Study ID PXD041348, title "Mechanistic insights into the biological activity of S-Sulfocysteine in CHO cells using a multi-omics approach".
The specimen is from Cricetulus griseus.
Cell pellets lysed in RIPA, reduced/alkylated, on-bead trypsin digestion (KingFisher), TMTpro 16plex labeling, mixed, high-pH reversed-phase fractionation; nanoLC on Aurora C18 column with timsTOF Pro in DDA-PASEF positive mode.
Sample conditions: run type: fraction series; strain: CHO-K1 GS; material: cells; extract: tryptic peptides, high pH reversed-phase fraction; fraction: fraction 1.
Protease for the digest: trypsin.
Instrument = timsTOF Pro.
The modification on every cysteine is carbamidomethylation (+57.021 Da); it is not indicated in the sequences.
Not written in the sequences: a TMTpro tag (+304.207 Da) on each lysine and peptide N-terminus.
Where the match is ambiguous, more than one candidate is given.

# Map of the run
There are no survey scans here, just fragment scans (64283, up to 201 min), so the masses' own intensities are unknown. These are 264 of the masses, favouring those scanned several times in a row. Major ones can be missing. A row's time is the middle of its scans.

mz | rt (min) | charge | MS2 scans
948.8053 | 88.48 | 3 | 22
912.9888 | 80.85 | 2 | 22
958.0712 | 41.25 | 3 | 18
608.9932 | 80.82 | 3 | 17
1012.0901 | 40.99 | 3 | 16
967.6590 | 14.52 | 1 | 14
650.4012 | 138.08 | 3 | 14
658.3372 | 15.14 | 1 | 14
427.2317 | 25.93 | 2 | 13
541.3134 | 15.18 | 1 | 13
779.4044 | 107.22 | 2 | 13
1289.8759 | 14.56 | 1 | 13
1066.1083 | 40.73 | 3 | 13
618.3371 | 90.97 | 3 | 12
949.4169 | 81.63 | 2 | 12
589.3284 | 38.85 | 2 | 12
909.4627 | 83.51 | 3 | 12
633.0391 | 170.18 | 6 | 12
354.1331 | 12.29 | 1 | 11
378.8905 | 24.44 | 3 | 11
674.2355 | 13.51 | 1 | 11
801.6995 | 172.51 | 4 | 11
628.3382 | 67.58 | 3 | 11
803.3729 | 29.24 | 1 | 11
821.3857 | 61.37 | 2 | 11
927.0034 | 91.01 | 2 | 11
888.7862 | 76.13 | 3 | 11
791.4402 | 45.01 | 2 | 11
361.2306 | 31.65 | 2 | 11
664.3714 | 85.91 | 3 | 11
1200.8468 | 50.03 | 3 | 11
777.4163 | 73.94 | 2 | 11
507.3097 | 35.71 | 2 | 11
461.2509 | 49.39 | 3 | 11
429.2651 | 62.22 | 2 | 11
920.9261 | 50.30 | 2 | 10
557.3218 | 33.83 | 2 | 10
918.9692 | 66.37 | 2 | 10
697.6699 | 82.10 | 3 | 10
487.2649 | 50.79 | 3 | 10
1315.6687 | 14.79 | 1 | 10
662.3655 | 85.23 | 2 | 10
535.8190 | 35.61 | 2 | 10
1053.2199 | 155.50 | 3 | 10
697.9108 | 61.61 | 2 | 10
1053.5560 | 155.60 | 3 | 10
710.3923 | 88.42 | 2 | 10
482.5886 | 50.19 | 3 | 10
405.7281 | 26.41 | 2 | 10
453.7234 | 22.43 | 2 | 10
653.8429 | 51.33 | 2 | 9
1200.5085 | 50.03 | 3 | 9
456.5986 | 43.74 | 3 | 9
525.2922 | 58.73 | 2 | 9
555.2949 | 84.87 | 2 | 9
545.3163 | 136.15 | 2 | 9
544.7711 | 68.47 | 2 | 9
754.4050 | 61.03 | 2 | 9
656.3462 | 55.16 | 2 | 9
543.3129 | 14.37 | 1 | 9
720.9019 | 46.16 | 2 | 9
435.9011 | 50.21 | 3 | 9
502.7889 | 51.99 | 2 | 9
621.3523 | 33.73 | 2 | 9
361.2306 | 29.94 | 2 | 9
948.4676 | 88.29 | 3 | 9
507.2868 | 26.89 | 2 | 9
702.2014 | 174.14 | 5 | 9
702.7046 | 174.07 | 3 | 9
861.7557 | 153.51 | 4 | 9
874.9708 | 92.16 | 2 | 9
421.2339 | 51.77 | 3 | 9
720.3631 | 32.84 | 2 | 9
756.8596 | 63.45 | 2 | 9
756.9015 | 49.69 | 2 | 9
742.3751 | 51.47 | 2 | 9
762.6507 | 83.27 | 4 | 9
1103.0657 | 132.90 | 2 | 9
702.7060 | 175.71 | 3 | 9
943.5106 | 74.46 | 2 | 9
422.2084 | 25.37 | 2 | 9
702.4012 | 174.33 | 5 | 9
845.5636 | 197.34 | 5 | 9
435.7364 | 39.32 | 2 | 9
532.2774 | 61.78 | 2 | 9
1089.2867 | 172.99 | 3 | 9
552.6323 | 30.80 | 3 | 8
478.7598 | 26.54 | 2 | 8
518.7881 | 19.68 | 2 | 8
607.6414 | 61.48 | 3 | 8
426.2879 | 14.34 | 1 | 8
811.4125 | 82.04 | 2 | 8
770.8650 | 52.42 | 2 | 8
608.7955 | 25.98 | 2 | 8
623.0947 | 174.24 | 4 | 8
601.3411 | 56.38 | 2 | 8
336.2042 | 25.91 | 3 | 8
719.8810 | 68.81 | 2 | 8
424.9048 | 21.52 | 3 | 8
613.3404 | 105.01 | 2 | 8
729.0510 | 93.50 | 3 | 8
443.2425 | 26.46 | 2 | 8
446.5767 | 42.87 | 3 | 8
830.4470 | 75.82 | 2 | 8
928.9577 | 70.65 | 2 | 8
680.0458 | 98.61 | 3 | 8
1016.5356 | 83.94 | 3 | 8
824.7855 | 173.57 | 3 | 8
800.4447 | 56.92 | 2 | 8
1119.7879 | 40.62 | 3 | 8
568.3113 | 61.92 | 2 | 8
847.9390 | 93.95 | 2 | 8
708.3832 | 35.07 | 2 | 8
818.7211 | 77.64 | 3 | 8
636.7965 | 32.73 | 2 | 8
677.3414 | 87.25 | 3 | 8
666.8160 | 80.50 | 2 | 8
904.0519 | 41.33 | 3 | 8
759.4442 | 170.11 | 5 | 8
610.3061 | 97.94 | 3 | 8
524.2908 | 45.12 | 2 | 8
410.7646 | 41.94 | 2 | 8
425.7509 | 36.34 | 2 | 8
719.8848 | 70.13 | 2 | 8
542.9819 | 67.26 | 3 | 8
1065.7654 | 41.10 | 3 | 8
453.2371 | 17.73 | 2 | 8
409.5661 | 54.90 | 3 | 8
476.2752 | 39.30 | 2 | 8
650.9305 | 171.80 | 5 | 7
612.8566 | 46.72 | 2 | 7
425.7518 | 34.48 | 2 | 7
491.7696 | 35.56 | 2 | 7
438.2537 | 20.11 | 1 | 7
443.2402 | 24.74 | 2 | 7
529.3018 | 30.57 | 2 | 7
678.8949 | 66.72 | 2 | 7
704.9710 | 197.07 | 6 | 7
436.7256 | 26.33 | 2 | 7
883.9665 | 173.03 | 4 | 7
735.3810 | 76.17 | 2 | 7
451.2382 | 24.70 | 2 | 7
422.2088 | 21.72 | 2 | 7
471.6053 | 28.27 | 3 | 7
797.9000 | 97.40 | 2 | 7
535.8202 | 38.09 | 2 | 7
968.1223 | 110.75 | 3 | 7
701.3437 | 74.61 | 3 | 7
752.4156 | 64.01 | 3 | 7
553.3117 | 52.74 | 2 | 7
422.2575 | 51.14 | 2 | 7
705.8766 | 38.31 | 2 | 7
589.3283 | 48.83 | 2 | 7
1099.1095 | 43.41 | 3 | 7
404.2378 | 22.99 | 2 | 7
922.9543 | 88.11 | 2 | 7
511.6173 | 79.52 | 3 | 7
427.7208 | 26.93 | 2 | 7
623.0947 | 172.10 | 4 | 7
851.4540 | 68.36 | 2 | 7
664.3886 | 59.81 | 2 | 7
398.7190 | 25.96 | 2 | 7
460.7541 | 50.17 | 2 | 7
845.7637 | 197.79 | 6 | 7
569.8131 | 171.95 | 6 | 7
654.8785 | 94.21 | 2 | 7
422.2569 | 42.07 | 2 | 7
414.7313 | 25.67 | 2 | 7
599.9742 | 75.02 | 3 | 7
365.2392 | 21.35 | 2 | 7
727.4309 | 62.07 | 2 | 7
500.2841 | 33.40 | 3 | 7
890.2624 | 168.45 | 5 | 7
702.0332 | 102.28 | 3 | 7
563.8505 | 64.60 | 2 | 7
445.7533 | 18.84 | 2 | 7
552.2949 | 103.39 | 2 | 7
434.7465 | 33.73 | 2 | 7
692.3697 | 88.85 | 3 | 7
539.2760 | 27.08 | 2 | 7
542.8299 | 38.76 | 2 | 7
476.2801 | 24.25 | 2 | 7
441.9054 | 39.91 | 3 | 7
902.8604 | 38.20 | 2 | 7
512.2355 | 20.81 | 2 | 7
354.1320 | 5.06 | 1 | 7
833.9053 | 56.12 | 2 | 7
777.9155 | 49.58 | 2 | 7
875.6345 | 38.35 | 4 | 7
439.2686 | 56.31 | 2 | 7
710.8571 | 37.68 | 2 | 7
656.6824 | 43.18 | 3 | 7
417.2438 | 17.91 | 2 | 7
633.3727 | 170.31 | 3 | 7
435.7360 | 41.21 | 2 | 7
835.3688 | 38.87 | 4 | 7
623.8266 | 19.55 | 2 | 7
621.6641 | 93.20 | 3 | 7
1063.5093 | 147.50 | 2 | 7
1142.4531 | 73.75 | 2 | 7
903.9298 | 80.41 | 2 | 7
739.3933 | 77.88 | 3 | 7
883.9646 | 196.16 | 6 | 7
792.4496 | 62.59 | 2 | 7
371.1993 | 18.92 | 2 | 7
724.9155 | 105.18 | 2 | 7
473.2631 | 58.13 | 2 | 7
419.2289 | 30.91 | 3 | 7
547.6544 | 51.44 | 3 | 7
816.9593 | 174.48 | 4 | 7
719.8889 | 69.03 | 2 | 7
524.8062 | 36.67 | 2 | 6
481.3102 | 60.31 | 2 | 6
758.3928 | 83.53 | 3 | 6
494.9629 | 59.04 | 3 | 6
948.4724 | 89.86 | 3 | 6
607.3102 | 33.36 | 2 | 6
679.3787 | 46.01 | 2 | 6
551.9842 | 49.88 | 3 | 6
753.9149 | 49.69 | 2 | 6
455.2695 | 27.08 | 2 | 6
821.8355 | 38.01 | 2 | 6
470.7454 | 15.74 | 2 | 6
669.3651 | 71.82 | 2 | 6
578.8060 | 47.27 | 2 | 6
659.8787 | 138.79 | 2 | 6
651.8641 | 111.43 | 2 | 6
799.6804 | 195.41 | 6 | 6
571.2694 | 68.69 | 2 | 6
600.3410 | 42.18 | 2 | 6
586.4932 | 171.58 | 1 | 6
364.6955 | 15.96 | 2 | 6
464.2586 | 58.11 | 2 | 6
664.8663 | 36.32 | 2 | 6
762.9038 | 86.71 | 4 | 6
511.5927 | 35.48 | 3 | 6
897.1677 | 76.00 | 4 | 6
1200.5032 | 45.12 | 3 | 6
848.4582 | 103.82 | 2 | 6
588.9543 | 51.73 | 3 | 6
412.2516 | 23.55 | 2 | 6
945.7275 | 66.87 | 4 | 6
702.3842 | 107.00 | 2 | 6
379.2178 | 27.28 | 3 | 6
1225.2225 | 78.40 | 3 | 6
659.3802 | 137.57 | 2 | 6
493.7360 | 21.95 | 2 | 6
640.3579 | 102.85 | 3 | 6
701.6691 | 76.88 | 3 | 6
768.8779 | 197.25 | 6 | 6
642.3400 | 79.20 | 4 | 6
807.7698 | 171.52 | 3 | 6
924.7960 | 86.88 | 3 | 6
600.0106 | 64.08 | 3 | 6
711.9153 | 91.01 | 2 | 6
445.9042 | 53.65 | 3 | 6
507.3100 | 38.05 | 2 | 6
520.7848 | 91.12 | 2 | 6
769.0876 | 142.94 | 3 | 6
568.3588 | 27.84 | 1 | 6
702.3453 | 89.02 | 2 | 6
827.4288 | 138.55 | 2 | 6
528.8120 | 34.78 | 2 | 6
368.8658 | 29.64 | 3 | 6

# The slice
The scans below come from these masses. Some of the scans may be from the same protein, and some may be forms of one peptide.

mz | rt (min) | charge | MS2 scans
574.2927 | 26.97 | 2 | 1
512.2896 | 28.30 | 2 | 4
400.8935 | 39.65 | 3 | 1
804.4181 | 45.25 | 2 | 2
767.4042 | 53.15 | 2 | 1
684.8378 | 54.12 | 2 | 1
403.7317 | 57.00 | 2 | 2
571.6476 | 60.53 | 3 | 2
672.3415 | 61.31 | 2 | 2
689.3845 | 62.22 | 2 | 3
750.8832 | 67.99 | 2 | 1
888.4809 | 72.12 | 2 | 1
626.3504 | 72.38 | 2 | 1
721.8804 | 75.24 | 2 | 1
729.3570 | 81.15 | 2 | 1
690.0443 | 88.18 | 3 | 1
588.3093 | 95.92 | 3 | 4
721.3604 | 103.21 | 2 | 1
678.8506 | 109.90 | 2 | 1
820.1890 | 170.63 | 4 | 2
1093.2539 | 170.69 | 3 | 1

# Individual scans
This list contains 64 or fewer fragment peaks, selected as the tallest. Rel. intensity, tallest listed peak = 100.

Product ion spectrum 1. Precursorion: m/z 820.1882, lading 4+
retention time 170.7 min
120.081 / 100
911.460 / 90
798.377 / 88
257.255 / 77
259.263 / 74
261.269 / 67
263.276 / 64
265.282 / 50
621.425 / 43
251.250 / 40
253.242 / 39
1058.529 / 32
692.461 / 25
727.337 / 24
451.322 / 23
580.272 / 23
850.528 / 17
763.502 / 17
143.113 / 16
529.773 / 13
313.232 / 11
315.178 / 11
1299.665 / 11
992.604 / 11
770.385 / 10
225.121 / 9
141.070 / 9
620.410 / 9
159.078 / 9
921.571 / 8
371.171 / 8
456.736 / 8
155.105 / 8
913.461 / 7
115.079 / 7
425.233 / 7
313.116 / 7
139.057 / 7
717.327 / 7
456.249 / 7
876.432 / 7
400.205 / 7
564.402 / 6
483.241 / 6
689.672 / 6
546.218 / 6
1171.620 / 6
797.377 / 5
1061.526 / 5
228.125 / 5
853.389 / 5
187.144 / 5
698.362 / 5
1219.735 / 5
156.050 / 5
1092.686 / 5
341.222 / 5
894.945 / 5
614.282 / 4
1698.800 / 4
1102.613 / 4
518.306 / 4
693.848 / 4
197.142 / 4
Putative IDs:
* CDFALFLGASSENAGTLGAVAASAAGLK (prob. 99%)
Assignments:
120.081: immonium F
159.078: int AS
451.322: y1
564.402: y2
580.272: b2
621.425: y3
692.461: y4
727.337: b3
763.502: y5
770.385: a4
798.377: b4
850.528: y6
911.460: b5
921.571: y7
992.604: y8
1058.529: b6
1171.620: b7
1219.735: y11
1299.665: b9
1698.800: b13-H2O

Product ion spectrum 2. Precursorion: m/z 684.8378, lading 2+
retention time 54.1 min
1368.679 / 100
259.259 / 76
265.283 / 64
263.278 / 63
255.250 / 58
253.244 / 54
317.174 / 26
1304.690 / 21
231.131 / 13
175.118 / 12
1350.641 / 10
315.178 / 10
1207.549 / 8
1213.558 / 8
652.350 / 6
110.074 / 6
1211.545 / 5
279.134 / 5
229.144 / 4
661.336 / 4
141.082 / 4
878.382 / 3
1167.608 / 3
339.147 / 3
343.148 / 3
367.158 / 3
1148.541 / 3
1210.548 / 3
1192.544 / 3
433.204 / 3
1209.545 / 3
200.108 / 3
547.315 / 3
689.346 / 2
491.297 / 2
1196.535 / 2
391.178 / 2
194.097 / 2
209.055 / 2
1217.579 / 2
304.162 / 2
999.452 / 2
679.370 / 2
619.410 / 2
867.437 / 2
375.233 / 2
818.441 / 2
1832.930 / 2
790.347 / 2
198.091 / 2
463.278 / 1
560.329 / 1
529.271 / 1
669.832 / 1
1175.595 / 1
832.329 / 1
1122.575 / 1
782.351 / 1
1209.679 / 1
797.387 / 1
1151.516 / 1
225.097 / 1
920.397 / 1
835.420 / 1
Putative IDs:
* WSEQTEER (prob. 90%)
Assignments:
175.118: y1
304.162: y2
433.204: y3
491.297: b1
679.370: a3
689.346: b3-H2O
835.420: b4
878.382: y7

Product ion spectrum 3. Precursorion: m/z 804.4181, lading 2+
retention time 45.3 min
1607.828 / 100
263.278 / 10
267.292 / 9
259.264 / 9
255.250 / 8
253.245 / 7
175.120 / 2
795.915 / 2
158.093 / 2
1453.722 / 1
Putative IDs:
* SQEAQSLQEQR (prob. 60%)
Assignments:
158.093: y1-NH3
175.120: y1
795.915: precursor-NH3²⁺
1607.828: precursor

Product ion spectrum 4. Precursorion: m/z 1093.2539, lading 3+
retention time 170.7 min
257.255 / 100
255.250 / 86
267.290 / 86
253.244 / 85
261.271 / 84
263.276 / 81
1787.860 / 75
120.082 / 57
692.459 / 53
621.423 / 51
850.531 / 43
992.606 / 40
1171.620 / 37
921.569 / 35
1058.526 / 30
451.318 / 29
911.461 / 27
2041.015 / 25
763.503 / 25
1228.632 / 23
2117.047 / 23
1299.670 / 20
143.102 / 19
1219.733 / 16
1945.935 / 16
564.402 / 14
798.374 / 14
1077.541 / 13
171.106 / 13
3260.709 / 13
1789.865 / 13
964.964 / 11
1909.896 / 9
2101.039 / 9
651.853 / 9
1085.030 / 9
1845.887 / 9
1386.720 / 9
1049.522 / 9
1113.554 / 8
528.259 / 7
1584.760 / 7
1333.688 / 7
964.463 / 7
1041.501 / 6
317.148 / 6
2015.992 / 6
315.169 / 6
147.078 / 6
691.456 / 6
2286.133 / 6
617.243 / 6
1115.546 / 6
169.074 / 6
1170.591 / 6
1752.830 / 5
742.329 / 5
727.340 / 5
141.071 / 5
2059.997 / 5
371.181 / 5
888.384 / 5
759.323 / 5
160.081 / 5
Same neutral mass as scan 1, in a different charge state and at about the same time. The peaks in common include scan 1's y2, y3, y4, y5, y6, y7, y8 and y11.
Putative IDs:
* CDFALFLGASSENAGTLGAVAASAAGLK (prob. 99%)
Assignments:
120.082: immonium F
451.318: y1
564.402: y2
621.423: y3
692.459: y4
727.340: b3
763.503: y5
798.374: b4
850.531: y6
911.461: b5
921.569: y7
992.606: y8
1058.526: b6
1171.620: b7
1219.733: y11
1228.632: b8
1299.670: b9
1386.720: b10
1584.760: b12-H2O
1787.860: b14
1945.935: b16
2041.015: b17-H2O
2286.133: b20

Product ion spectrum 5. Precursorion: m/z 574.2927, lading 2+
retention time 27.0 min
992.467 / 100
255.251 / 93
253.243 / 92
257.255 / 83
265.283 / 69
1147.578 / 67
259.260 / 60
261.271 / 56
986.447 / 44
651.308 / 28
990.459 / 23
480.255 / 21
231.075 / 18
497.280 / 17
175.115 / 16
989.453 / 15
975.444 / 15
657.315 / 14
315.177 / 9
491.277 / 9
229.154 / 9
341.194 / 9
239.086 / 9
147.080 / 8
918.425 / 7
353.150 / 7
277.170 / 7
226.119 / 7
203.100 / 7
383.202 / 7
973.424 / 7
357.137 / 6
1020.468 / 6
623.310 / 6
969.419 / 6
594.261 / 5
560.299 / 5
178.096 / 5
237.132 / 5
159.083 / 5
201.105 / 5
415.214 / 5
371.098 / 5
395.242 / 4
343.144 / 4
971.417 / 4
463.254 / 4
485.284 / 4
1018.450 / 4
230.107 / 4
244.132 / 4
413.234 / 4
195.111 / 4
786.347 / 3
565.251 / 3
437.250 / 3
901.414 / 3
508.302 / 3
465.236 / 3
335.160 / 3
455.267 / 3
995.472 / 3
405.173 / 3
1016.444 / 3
Putative IDs:
* GECPPQR (prob. 55%)
Assignments:
383.202: y3-NH3
480.255: y4-NH3
491.277: b2
497.280: y4
623.310: a3
651.308: b3
657.315: y5
786.347: y6
1147.578: precursor

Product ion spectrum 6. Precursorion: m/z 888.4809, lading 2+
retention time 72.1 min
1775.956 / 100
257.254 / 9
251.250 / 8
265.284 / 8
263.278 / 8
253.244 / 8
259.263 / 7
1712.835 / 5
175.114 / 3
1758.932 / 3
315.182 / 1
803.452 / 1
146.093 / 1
Putative IDs:
* EQQLSVQQDQIR (prob. 60%)
Assignments:
803.452: b4
1775.956: precursor

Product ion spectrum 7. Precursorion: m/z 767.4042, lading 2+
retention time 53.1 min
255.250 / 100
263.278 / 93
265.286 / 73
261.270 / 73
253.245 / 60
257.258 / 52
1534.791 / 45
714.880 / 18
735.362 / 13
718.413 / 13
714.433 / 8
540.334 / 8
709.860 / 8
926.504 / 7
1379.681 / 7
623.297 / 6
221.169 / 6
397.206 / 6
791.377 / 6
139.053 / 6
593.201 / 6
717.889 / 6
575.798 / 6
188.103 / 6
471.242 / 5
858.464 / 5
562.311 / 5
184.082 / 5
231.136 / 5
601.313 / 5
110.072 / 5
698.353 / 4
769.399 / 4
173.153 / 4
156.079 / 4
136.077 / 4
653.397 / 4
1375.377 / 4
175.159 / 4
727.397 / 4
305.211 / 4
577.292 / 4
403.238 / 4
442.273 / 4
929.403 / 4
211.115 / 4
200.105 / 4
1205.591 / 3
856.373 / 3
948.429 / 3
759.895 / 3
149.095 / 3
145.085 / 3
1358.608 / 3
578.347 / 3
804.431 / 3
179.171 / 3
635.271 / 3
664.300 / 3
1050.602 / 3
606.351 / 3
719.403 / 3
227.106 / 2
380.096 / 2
Putative IDs: not identified

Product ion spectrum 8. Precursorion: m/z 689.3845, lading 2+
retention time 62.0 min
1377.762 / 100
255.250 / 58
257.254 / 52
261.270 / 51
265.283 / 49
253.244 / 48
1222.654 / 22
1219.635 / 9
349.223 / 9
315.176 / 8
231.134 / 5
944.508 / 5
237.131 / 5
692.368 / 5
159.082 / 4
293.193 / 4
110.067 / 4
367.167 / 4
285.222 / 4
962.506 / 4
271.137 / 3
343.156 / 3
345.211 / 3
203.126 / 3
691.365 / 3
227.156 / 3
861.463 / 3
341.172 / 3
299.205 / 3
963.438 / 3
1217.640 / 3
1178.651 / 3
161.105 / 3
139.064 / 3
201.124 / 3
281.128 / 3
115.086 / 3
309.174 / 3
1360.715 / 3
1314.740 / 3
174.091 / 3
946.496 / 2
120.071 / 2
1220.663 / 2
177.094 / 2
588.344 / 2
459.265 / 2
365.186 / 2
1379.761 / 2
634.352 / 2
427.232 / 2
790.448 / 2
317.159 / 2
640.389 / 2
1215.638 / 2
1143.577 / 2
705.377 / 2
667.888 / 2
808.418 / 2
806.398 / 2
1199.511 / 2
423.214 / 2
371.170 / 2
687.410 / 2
Putative IDs:
* EQEVATLQR (prob. 90%)
Assignments:
588.344: y5
687.410: y6
691.365: b3
861.463: b5
944.508: y8
962.506: b6
1377.762: precursor

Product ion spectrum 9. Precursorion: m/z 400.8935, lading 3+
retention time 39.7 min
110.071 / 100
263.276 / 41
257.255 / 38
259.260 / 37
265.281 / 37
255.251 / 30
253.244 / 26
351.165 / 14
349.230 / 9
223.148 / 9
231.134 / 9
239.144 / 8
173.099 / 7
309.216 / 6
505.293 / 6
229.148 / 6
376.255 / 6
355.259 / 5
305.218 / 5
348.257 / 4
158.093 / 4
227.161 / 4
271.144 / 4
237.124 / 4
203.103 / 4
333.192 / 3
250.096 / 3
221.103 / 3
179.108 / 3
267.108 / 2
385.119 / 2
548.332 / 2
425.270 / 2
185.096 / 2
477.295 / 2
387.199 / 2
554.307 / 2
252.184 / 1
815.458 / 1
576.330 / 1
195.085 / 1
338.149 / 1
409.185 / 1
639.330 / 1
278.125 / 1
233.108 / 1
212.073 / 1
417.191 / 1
Putative IDs:
* AEAAEHLR (prob. 95%)
Assignments:
110.071: immonium H
158.093: y1-NH3
305.218: cleaved tag
338.149: int AEH
348.257: a1
376.255: b1
409.185: int AAEH
425.270: y3
477.295: a2
505.293: b2
548.332: a3
554.307: y4
576.330: b3

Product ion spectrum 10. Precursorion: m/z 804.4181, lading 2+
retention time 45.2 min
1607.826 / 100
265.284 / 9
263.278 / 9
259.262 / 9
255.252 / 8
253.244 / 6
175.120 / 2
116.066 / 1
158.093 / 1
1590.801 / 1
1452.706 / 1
Putative IDs:
* SQEAQSLQEQR (prob. 60%)
Assignments:
158.093: y1-NH3
175.120: y1
1607.826: precursor

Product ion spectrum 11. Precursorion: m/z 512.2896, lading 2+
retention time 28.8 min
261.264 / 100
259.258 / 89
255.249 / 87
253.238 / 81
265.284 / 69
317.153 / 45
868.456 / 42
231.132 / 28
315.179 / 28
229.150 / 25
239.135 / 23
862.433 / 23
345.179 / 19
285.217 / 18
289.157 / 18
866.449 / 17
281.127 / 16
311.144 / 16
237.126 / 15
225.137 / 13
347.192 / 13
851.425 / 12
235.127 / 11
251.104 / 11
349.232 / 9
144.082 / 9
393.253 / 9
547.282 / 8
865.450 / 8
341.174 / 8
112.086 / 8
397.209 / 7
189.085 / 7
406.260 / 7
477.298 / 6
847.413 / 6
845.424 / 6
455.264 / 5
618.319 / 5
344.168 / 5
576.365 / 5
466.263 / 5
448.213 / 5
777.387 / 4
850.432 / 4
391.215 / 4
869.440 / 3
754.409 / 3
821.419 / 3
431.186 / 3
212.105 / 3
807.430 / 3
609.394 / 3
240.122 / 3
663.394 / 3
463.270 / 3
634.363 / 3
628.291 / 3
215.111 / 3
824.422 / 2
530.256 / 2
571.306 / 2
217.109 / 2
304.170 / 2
Putative IDs:
* TAVSEGR (prob. 60%)
Assignments:
112.086: immonium R-NH3
215.111: y2-NH3
406.260: b1
431.186: y4-NH3
448.213: y4
477.298: b2
530.256: y5-NH3
547.282: y5
576.365: b3
618.319: y6
663.394: b4

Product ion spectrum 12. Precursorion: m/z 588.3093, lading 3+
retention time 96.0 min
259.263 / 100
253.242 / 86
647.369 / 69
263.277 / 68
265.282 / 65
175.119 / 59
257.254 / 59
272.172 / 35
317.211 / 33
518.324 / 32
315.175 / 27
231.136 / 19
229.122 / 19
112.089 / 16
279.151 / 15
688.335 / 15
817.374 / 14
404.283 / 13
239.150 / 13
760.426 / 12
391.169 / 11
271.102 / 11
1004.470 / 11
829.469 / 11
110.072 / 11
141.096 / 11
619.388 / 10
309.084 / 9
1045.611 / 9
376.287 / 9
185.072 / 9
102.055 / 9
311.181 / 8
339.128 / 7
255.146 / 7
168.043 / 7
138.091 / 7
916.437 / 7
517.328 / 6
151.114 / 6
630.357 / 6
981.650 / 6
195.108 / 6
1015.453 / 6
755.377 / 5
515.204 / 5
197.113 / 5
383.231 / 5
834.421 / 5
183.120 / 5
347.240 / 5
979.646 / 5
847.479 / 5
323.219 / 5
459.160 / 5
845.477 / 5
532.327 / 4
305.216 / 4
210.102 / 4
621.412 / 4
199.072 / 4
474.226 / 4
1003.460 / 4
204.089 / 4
Putative IDs:
* VNEISVEVDSDPR (prob. 99%)
Assignments:
102.055: immonium E
175.119: y1
255.146: y2-NH3
272.172: y2
305.216: cleaved tag
376.287: a1
404.283: b1
474.226: y4
518.324: b2
647.369: b3
688.335: y6
817.374: y7
829.469: b5-H2O
847.479: b5
916.437: y8
1003.460: y9

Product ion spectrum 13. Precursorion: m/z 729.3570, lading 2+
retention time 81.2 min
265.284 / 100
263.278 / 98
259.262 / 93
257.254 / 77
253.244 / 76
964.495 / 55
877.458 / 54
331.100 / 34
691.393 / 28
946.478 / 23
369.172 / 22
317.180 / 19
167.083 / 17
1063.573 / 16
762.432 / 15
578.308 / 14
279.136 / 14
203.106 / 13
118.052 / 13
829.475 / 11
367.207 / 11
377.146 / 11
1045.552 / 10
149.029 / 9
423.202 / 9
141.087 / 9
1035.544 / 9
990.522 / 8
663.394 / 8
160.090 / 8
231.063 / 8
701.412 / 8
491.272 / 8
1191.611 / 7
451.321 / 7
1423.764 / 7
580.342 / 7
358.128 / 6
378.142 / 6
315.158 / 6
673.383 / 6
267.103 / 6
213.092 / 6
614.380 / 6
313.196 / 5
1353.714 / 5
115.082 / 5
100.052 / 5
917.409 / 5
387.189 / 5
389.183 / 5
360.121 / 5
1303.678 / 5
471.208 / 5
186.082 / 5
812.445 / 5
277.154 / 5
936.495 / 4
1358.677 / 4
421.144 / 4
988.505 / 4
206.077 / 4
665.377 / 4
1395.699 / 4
Putative IDs:
* GESLADSVQTM(ox) (prob. 99%)
Assignments:
267.103: y2
377.146: y3-H2O
387.189: int SLAD
491.272: b2
578.308: b3
673.383: b4-H2O
691.393: b4
762.432: b5
877.458: b6
936.495: a7
946.478: b7-H2O
964.495: b7
1045.552: b8-H2O
1063.573: b8
1191.611: b9

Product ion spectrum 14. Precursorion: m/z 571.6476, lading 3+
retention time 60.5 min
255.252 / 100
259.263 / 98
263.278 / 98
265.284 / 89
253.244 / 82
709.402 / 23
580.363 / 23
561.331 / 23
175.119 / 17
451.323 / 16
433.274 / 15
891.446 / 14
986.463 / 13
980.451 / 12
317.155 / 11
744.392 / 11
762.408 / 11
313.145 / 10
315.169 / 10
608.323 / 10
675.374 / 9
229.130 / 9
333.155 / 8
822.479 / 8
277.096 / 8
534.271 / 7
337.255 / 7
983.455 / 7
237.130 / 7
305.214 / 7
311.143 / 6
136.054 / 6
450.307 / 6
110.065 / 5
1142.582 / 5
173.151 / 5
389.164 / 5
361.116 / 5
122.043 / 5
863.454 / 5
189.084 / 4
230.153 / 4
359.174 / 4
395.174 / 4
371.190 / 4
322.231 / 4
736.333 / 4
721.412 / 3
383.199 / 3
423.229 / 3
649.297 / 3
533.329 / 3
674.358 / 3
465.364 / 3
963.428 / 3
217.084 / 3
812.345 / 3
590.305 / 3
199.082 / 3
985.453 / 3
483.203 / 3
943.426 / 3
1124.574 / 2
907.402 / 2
Putative IDs:
* QQNSELEEK (prob. 99%)
Assignments:
305.214: cleaved tag
433.274: b1
451.323: y1
533.329: a2
561.331: b2
580.363: y2
675.374: b3
709.402: y3
744.392: b4-H2O
762.408: b4
822.479: y4
863.454: a5
891.446: b5

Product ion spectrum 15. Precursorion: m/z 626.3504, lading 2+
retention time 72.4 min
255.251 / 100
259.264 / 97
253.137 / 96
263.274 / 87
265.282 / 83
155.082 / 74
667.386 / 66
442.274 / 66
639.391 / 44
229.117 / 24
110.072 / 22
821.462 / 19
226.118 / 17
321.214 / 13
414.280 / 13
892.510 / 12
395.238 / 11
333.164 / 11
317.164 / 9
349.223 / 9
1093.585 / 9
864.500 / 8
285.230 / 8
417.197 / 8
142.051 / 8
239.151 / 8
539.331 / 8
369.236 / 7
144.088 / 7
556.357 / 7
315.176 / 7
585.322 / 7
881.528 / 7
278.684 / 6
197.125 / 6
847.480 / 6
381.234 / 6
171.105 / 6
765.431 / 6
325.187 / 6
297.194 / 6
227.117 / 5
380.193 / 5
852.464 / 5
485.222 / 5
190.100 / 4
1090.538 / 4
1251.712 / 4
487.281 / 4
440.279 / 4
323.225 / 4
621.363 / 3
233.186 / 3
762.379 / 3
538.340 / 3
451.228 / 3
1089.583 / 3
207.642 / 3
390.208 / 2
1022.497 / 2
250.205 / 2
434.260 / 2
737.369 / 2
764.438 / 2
Putative IDs:
* HPQPGAVEL (prob. 98%)
Assignments:
110.072: immonium H
226.118: int PGA
325.187: int PGAV
380.193: int PQPG
414.280: a1
442.274: b1
451.228: int PQPGA
487.281: b7-H2O²⁺
539.331: b2
585.322: y6
639.391: a3
667.386: b3
764.438: b4
821.462: b5
1251.712: precursor

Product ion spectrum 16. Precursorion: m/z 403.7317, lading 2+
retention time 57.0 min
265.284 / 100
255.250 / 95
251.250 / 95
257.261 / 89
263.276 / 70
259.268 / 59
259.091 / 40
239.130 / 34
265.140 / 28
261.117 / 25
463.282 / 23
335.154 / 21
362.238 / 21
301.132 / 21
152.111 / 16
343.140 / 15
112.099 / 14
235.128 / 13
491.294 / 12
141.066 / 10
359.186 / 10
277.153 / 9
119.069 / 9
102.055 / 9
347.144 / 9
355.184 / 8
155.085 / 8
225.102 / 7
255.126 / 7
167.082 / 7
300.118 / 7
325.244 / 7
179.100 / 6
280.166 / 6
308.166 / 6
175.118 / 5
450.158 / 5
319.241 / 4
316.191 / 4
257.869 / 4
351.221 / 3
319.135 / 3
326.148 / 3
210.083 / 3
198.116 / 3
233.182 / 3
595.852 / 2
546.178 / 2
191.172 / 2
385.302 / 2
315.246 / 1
Putative IDs: not identified

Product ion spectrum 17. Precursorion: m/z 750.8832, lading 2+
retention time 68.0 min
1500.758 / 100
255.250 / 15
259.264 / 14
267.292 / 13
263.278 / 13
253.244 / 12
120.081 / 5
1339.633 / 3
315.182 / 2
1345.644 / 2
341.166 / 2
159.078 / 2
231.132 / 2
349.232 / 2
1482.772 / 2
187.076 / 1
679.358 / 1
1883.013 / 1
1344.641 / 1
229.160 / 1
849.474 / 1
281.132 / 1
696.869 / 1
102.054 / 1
Putative IDs:
* STGEVAGFGESR (prob. 60%)
Assignments:
102.054: immonium E
120.081: immonium F
679.358: b4
849.474: b6
1500.758: precursor

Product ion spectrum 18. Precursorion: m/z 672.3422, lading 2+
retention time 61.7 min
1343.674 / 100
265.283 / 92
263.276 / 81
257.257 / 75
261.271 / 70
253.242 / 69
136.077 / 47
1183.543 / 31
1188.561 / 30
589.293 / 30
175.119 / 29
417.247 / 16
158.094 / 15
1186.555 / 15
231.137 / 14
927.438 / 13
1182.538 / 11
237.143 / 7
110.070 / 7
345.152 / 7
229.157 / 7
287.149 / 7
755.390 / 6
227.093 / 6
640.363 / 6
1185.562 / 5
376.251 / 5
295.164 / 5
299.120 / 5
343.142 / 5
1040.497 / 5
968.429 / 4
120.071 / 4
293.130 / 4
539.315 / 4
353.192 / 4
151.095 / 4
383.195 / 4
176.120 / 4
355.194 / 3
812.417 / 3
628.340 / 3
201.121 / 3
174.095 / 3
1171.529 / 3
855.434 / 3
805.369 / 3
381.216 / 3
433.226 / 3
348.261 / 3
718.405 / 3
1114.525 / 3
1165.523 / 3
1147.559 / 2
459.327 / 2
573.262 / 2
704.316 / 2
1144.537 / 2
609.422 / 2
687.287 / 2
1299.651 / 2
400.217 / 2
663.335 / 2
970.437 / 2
Putative IDs:
* AYTDGDLER (prob. 99%)
Assignments:
136.077: immonium Y
158.094: y1-NH3
175.119: y1
176.120: y1 isotope
348.261: a1
376.251: b1
400.217: y3-NH3
417.247: y3
539.315: b2
589.293: y5
640.363: b3
663.335: precursor-H2O²⁺
704.316: y6
755.390: b4
805.369: y7
812.417: b5
927.438: b6
968.429: y8
1343.674: precursor

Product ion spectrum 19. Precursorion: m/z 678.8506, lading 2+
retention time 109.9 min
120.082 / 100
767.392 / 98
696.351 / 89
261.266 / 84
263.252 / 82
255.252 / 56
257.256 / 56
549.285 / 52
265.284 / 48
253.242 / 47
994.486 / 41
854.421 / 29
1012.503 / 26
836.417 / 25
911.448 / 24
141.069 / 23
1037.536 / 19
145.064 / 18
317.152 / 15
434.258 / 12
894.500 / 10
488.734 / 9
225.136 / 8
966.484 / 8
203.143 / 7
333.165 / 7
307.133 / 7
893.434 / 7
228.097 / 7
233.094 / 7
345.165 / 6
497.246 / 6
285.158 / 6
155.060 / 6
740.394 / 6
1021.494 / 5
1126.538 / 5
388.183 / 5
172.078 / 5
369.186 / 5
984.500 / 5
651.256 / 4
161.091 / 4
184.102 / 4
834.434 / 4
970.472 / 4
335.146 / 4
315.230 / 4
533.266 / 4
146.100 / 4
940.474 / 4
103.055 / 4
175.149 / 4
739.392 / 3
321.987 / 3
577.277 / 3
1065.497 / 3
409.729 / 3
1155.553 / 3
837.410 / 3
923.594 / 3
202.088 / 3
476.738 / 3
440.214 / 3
Putative IDs:
* EDFASGTAAAL (prob. 99%)
Assignments:
120.082: immonium F
203.143: y2
434.258: b1
549.285: b2
696.351: b3
739.392: a4
767.392: b4
836.417: b5-H2O
854.421: b5
893.434: b6-H2O
911.448: b6
984.500: a7
994.486: b7-H2O
1012.503: b7

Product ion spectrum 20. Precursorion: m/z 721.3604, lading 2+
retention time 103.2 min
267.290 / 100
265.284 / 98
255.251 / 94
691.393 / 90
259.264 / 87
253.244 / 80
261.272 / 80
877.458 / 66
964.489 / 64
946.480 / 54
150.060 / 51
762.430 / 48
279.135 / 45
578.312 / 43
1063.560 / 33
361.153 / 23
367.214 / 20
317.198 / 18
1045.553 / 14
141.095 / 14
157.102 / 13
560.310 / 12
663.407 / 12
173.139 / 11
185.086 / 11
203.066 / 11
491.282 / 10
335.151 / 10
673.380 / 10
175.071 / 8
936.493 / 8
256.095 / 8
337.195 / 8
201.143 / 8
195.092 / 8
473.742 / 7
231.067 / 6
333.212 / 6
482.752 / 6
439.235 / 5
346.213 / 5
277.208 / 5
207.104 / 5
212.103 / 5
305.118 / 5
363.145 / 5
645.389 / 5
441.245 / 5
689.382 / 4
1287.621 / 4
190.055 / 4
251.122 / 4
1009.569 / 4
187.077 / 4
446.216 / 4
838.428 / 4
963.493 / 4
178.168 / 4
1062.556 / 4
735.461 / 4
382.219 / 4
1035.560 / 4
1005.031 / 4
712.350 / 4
Relative to scan 13, the neutral mass is about 15.99 Da lighter. The peaks in common include that scan's b2, b3, b4, b5, b6, b7 and b8.
Putative IDs:
* GESLADSVQTM (prob. 99%)
Assignments:
150.060: y1
361.153: y3-H2O
491.282: b2
578.312: b3
673.380: b4-H2O
691.393: b4
712.350: precursor-H2O²⁺
762.430: b5
877.458: b6
936.493: a7
946.480: b7-H2O
964.489: b7
1035.560: a8
1045.553: b8-H2O
1063.560: b8

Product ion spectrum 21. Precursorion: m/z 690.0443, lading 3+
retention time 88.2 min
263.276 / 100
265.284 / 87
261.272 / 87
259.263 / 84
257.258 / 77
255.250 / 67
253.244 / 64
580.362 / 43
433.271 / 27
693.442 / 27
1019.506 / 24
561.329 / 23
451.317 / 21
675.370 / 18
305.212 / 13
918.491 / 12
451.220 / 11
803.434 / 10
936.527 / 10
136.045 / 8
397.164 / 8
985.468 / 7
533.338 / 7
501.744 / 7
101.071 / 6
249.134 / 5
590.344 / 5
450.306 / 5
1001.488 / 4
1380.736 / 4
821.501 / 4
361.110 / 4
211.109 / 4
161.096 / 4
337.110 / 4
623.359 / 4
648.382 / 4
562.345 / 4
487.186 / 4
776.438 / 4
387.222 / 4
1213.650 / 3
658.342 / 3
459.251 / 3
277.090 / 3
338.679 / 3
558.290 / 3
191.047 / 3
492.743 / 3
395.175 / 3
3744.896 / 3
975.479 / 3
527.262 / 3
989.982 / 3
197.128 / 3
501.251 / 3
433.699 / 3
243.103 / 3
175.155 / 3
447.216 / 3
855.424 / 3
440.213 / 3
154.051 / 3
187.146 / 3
Putative IDs:
* QQNQDTLDQLEK (prob. 99%)
Assignments:
101.071: immonium Q
305.212: cleaved tag
433.271: b1
451.317: y1
533.338: a2
561.329: b2
562.345: y2-H2O
580.362: y2
658.342: b3-NH3
675.370: b3
693.442: y3
803.434: b4
821.501: y4
936.527: y5
1001.488: b6-H2O
1019.506: b6

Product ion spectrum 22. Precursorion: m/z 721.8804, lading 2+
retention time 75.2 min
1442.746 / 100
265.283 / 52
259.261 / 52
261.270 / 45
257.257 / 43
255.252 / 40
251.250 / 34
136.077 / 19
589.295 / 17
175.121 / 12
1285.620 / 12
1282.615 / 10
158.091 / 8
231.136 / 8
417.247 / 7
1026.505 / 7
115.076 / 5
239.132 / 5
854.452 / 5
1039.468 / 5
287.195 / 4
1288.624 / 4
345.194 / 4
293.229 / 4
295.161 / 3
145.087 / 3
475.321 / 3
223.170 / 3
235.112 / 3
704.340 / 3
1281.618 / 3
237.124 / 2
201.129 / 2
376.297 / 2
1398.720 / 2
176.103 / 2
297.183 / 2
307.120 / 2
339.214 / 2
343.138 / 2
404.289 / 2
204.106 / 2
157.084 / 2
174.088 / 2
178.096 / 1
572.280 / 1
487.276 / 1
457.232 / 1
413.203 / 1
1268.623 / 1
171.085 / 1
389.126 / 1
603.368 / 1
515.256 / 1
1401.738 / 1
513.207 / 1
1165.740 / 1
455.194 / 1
Putative IDs:
* VAYTDGDLER (prob. 35%)
Assignments:
136.077: immonium Y
158.091: y1-NH3
175.121: y1
404.289: b1
417.247: y3
475.321: b2
515.256: y4-NH3
589.295: y5
854.452: b5
1026.505: b7
1039.468: y9
1268.623: b9
1442.746: precursor

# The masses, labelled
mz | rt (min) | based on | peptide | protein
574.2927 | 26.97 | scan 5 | GECPPQR (uncertain) | Cad, if the peptide is right
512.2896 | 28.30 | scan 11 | TAVSEGR (uncertain) | Cad, if the peptide is right
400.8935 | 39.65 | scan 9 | AEAAEHLR | Cep250
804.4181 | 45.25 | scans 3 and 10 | SQEAQSLQEQR (uncertain) | Golga2, if the peptide is right
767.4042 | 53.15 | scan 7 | unassigned | -
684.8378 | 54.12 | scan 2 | WSEQTEER | Golga2
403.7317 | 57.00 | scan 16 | unassigned | -
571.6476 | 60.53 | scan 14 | QQNSELEEK | Golga2
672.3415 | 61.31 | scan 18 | AYTDGDLER | Cad
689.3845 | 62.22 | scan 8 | EQEVATLQR | Cep250
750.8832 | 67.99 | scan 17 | STGEVAGFGESR (uncertain) | Cad, if the peptide is right
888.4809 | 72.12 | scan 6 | EQQLSVQQDQIR (uncertain) | Cep250, if the peptide is right
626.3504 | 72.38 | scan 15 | HPQPGAVEL | Cad
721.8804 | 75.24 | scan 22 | VAYTDGDLER (only a guess) | Cad, if the peptide is right
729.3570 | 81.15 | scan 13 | GESLADSVQTM(ox) | Cad
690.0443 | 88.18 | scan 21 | QQNQDTLDQLEK | Golga2
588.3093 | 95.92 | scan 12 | VNEISVEVDSDPR | Cad
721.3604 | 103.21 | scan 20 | GESLADSVQTM | Cad
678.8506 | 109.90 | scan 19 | EDFASGTAAAL | Cad
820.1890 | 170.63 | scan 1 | CDFALFLGASSENAGTLGAVAASAAGLK | Cad
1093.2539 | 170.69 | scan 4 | CDFALFLGASSENAGTLGAVAASAAGLK | Cad

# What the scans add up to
- Scans 1, 4, 12, 13, 15, 18, 19 and 20: 6 peptides of Multifunctional protein CAD (Cad, A0A9J7GDP4). These scans cover residues 1101-1109, 1483-1493, 1529-1556, 2021-2031, 2042-2050 and 2205-2217 of its 2242 residues. Scans 5, 11, 17 and 22 may belong here too.
- Scans 2, 14 and 21: 3 peptides of Golgin subfamily A member 2 isoform X2 (Golga2, A0A9J7G9E8). These scans cover residues 217-228, 344-352 and 546-553 of its 1044 residues. Scans 3 and 10 may belong here too.
- Scans 8 and 9: 2 peptides of Centrosomal protein 250 (Cep250, A0A8C2LV75). These scans cover residues 657-664 and 1792-1800 of its 2430 residues. Scan 6 may belong here too.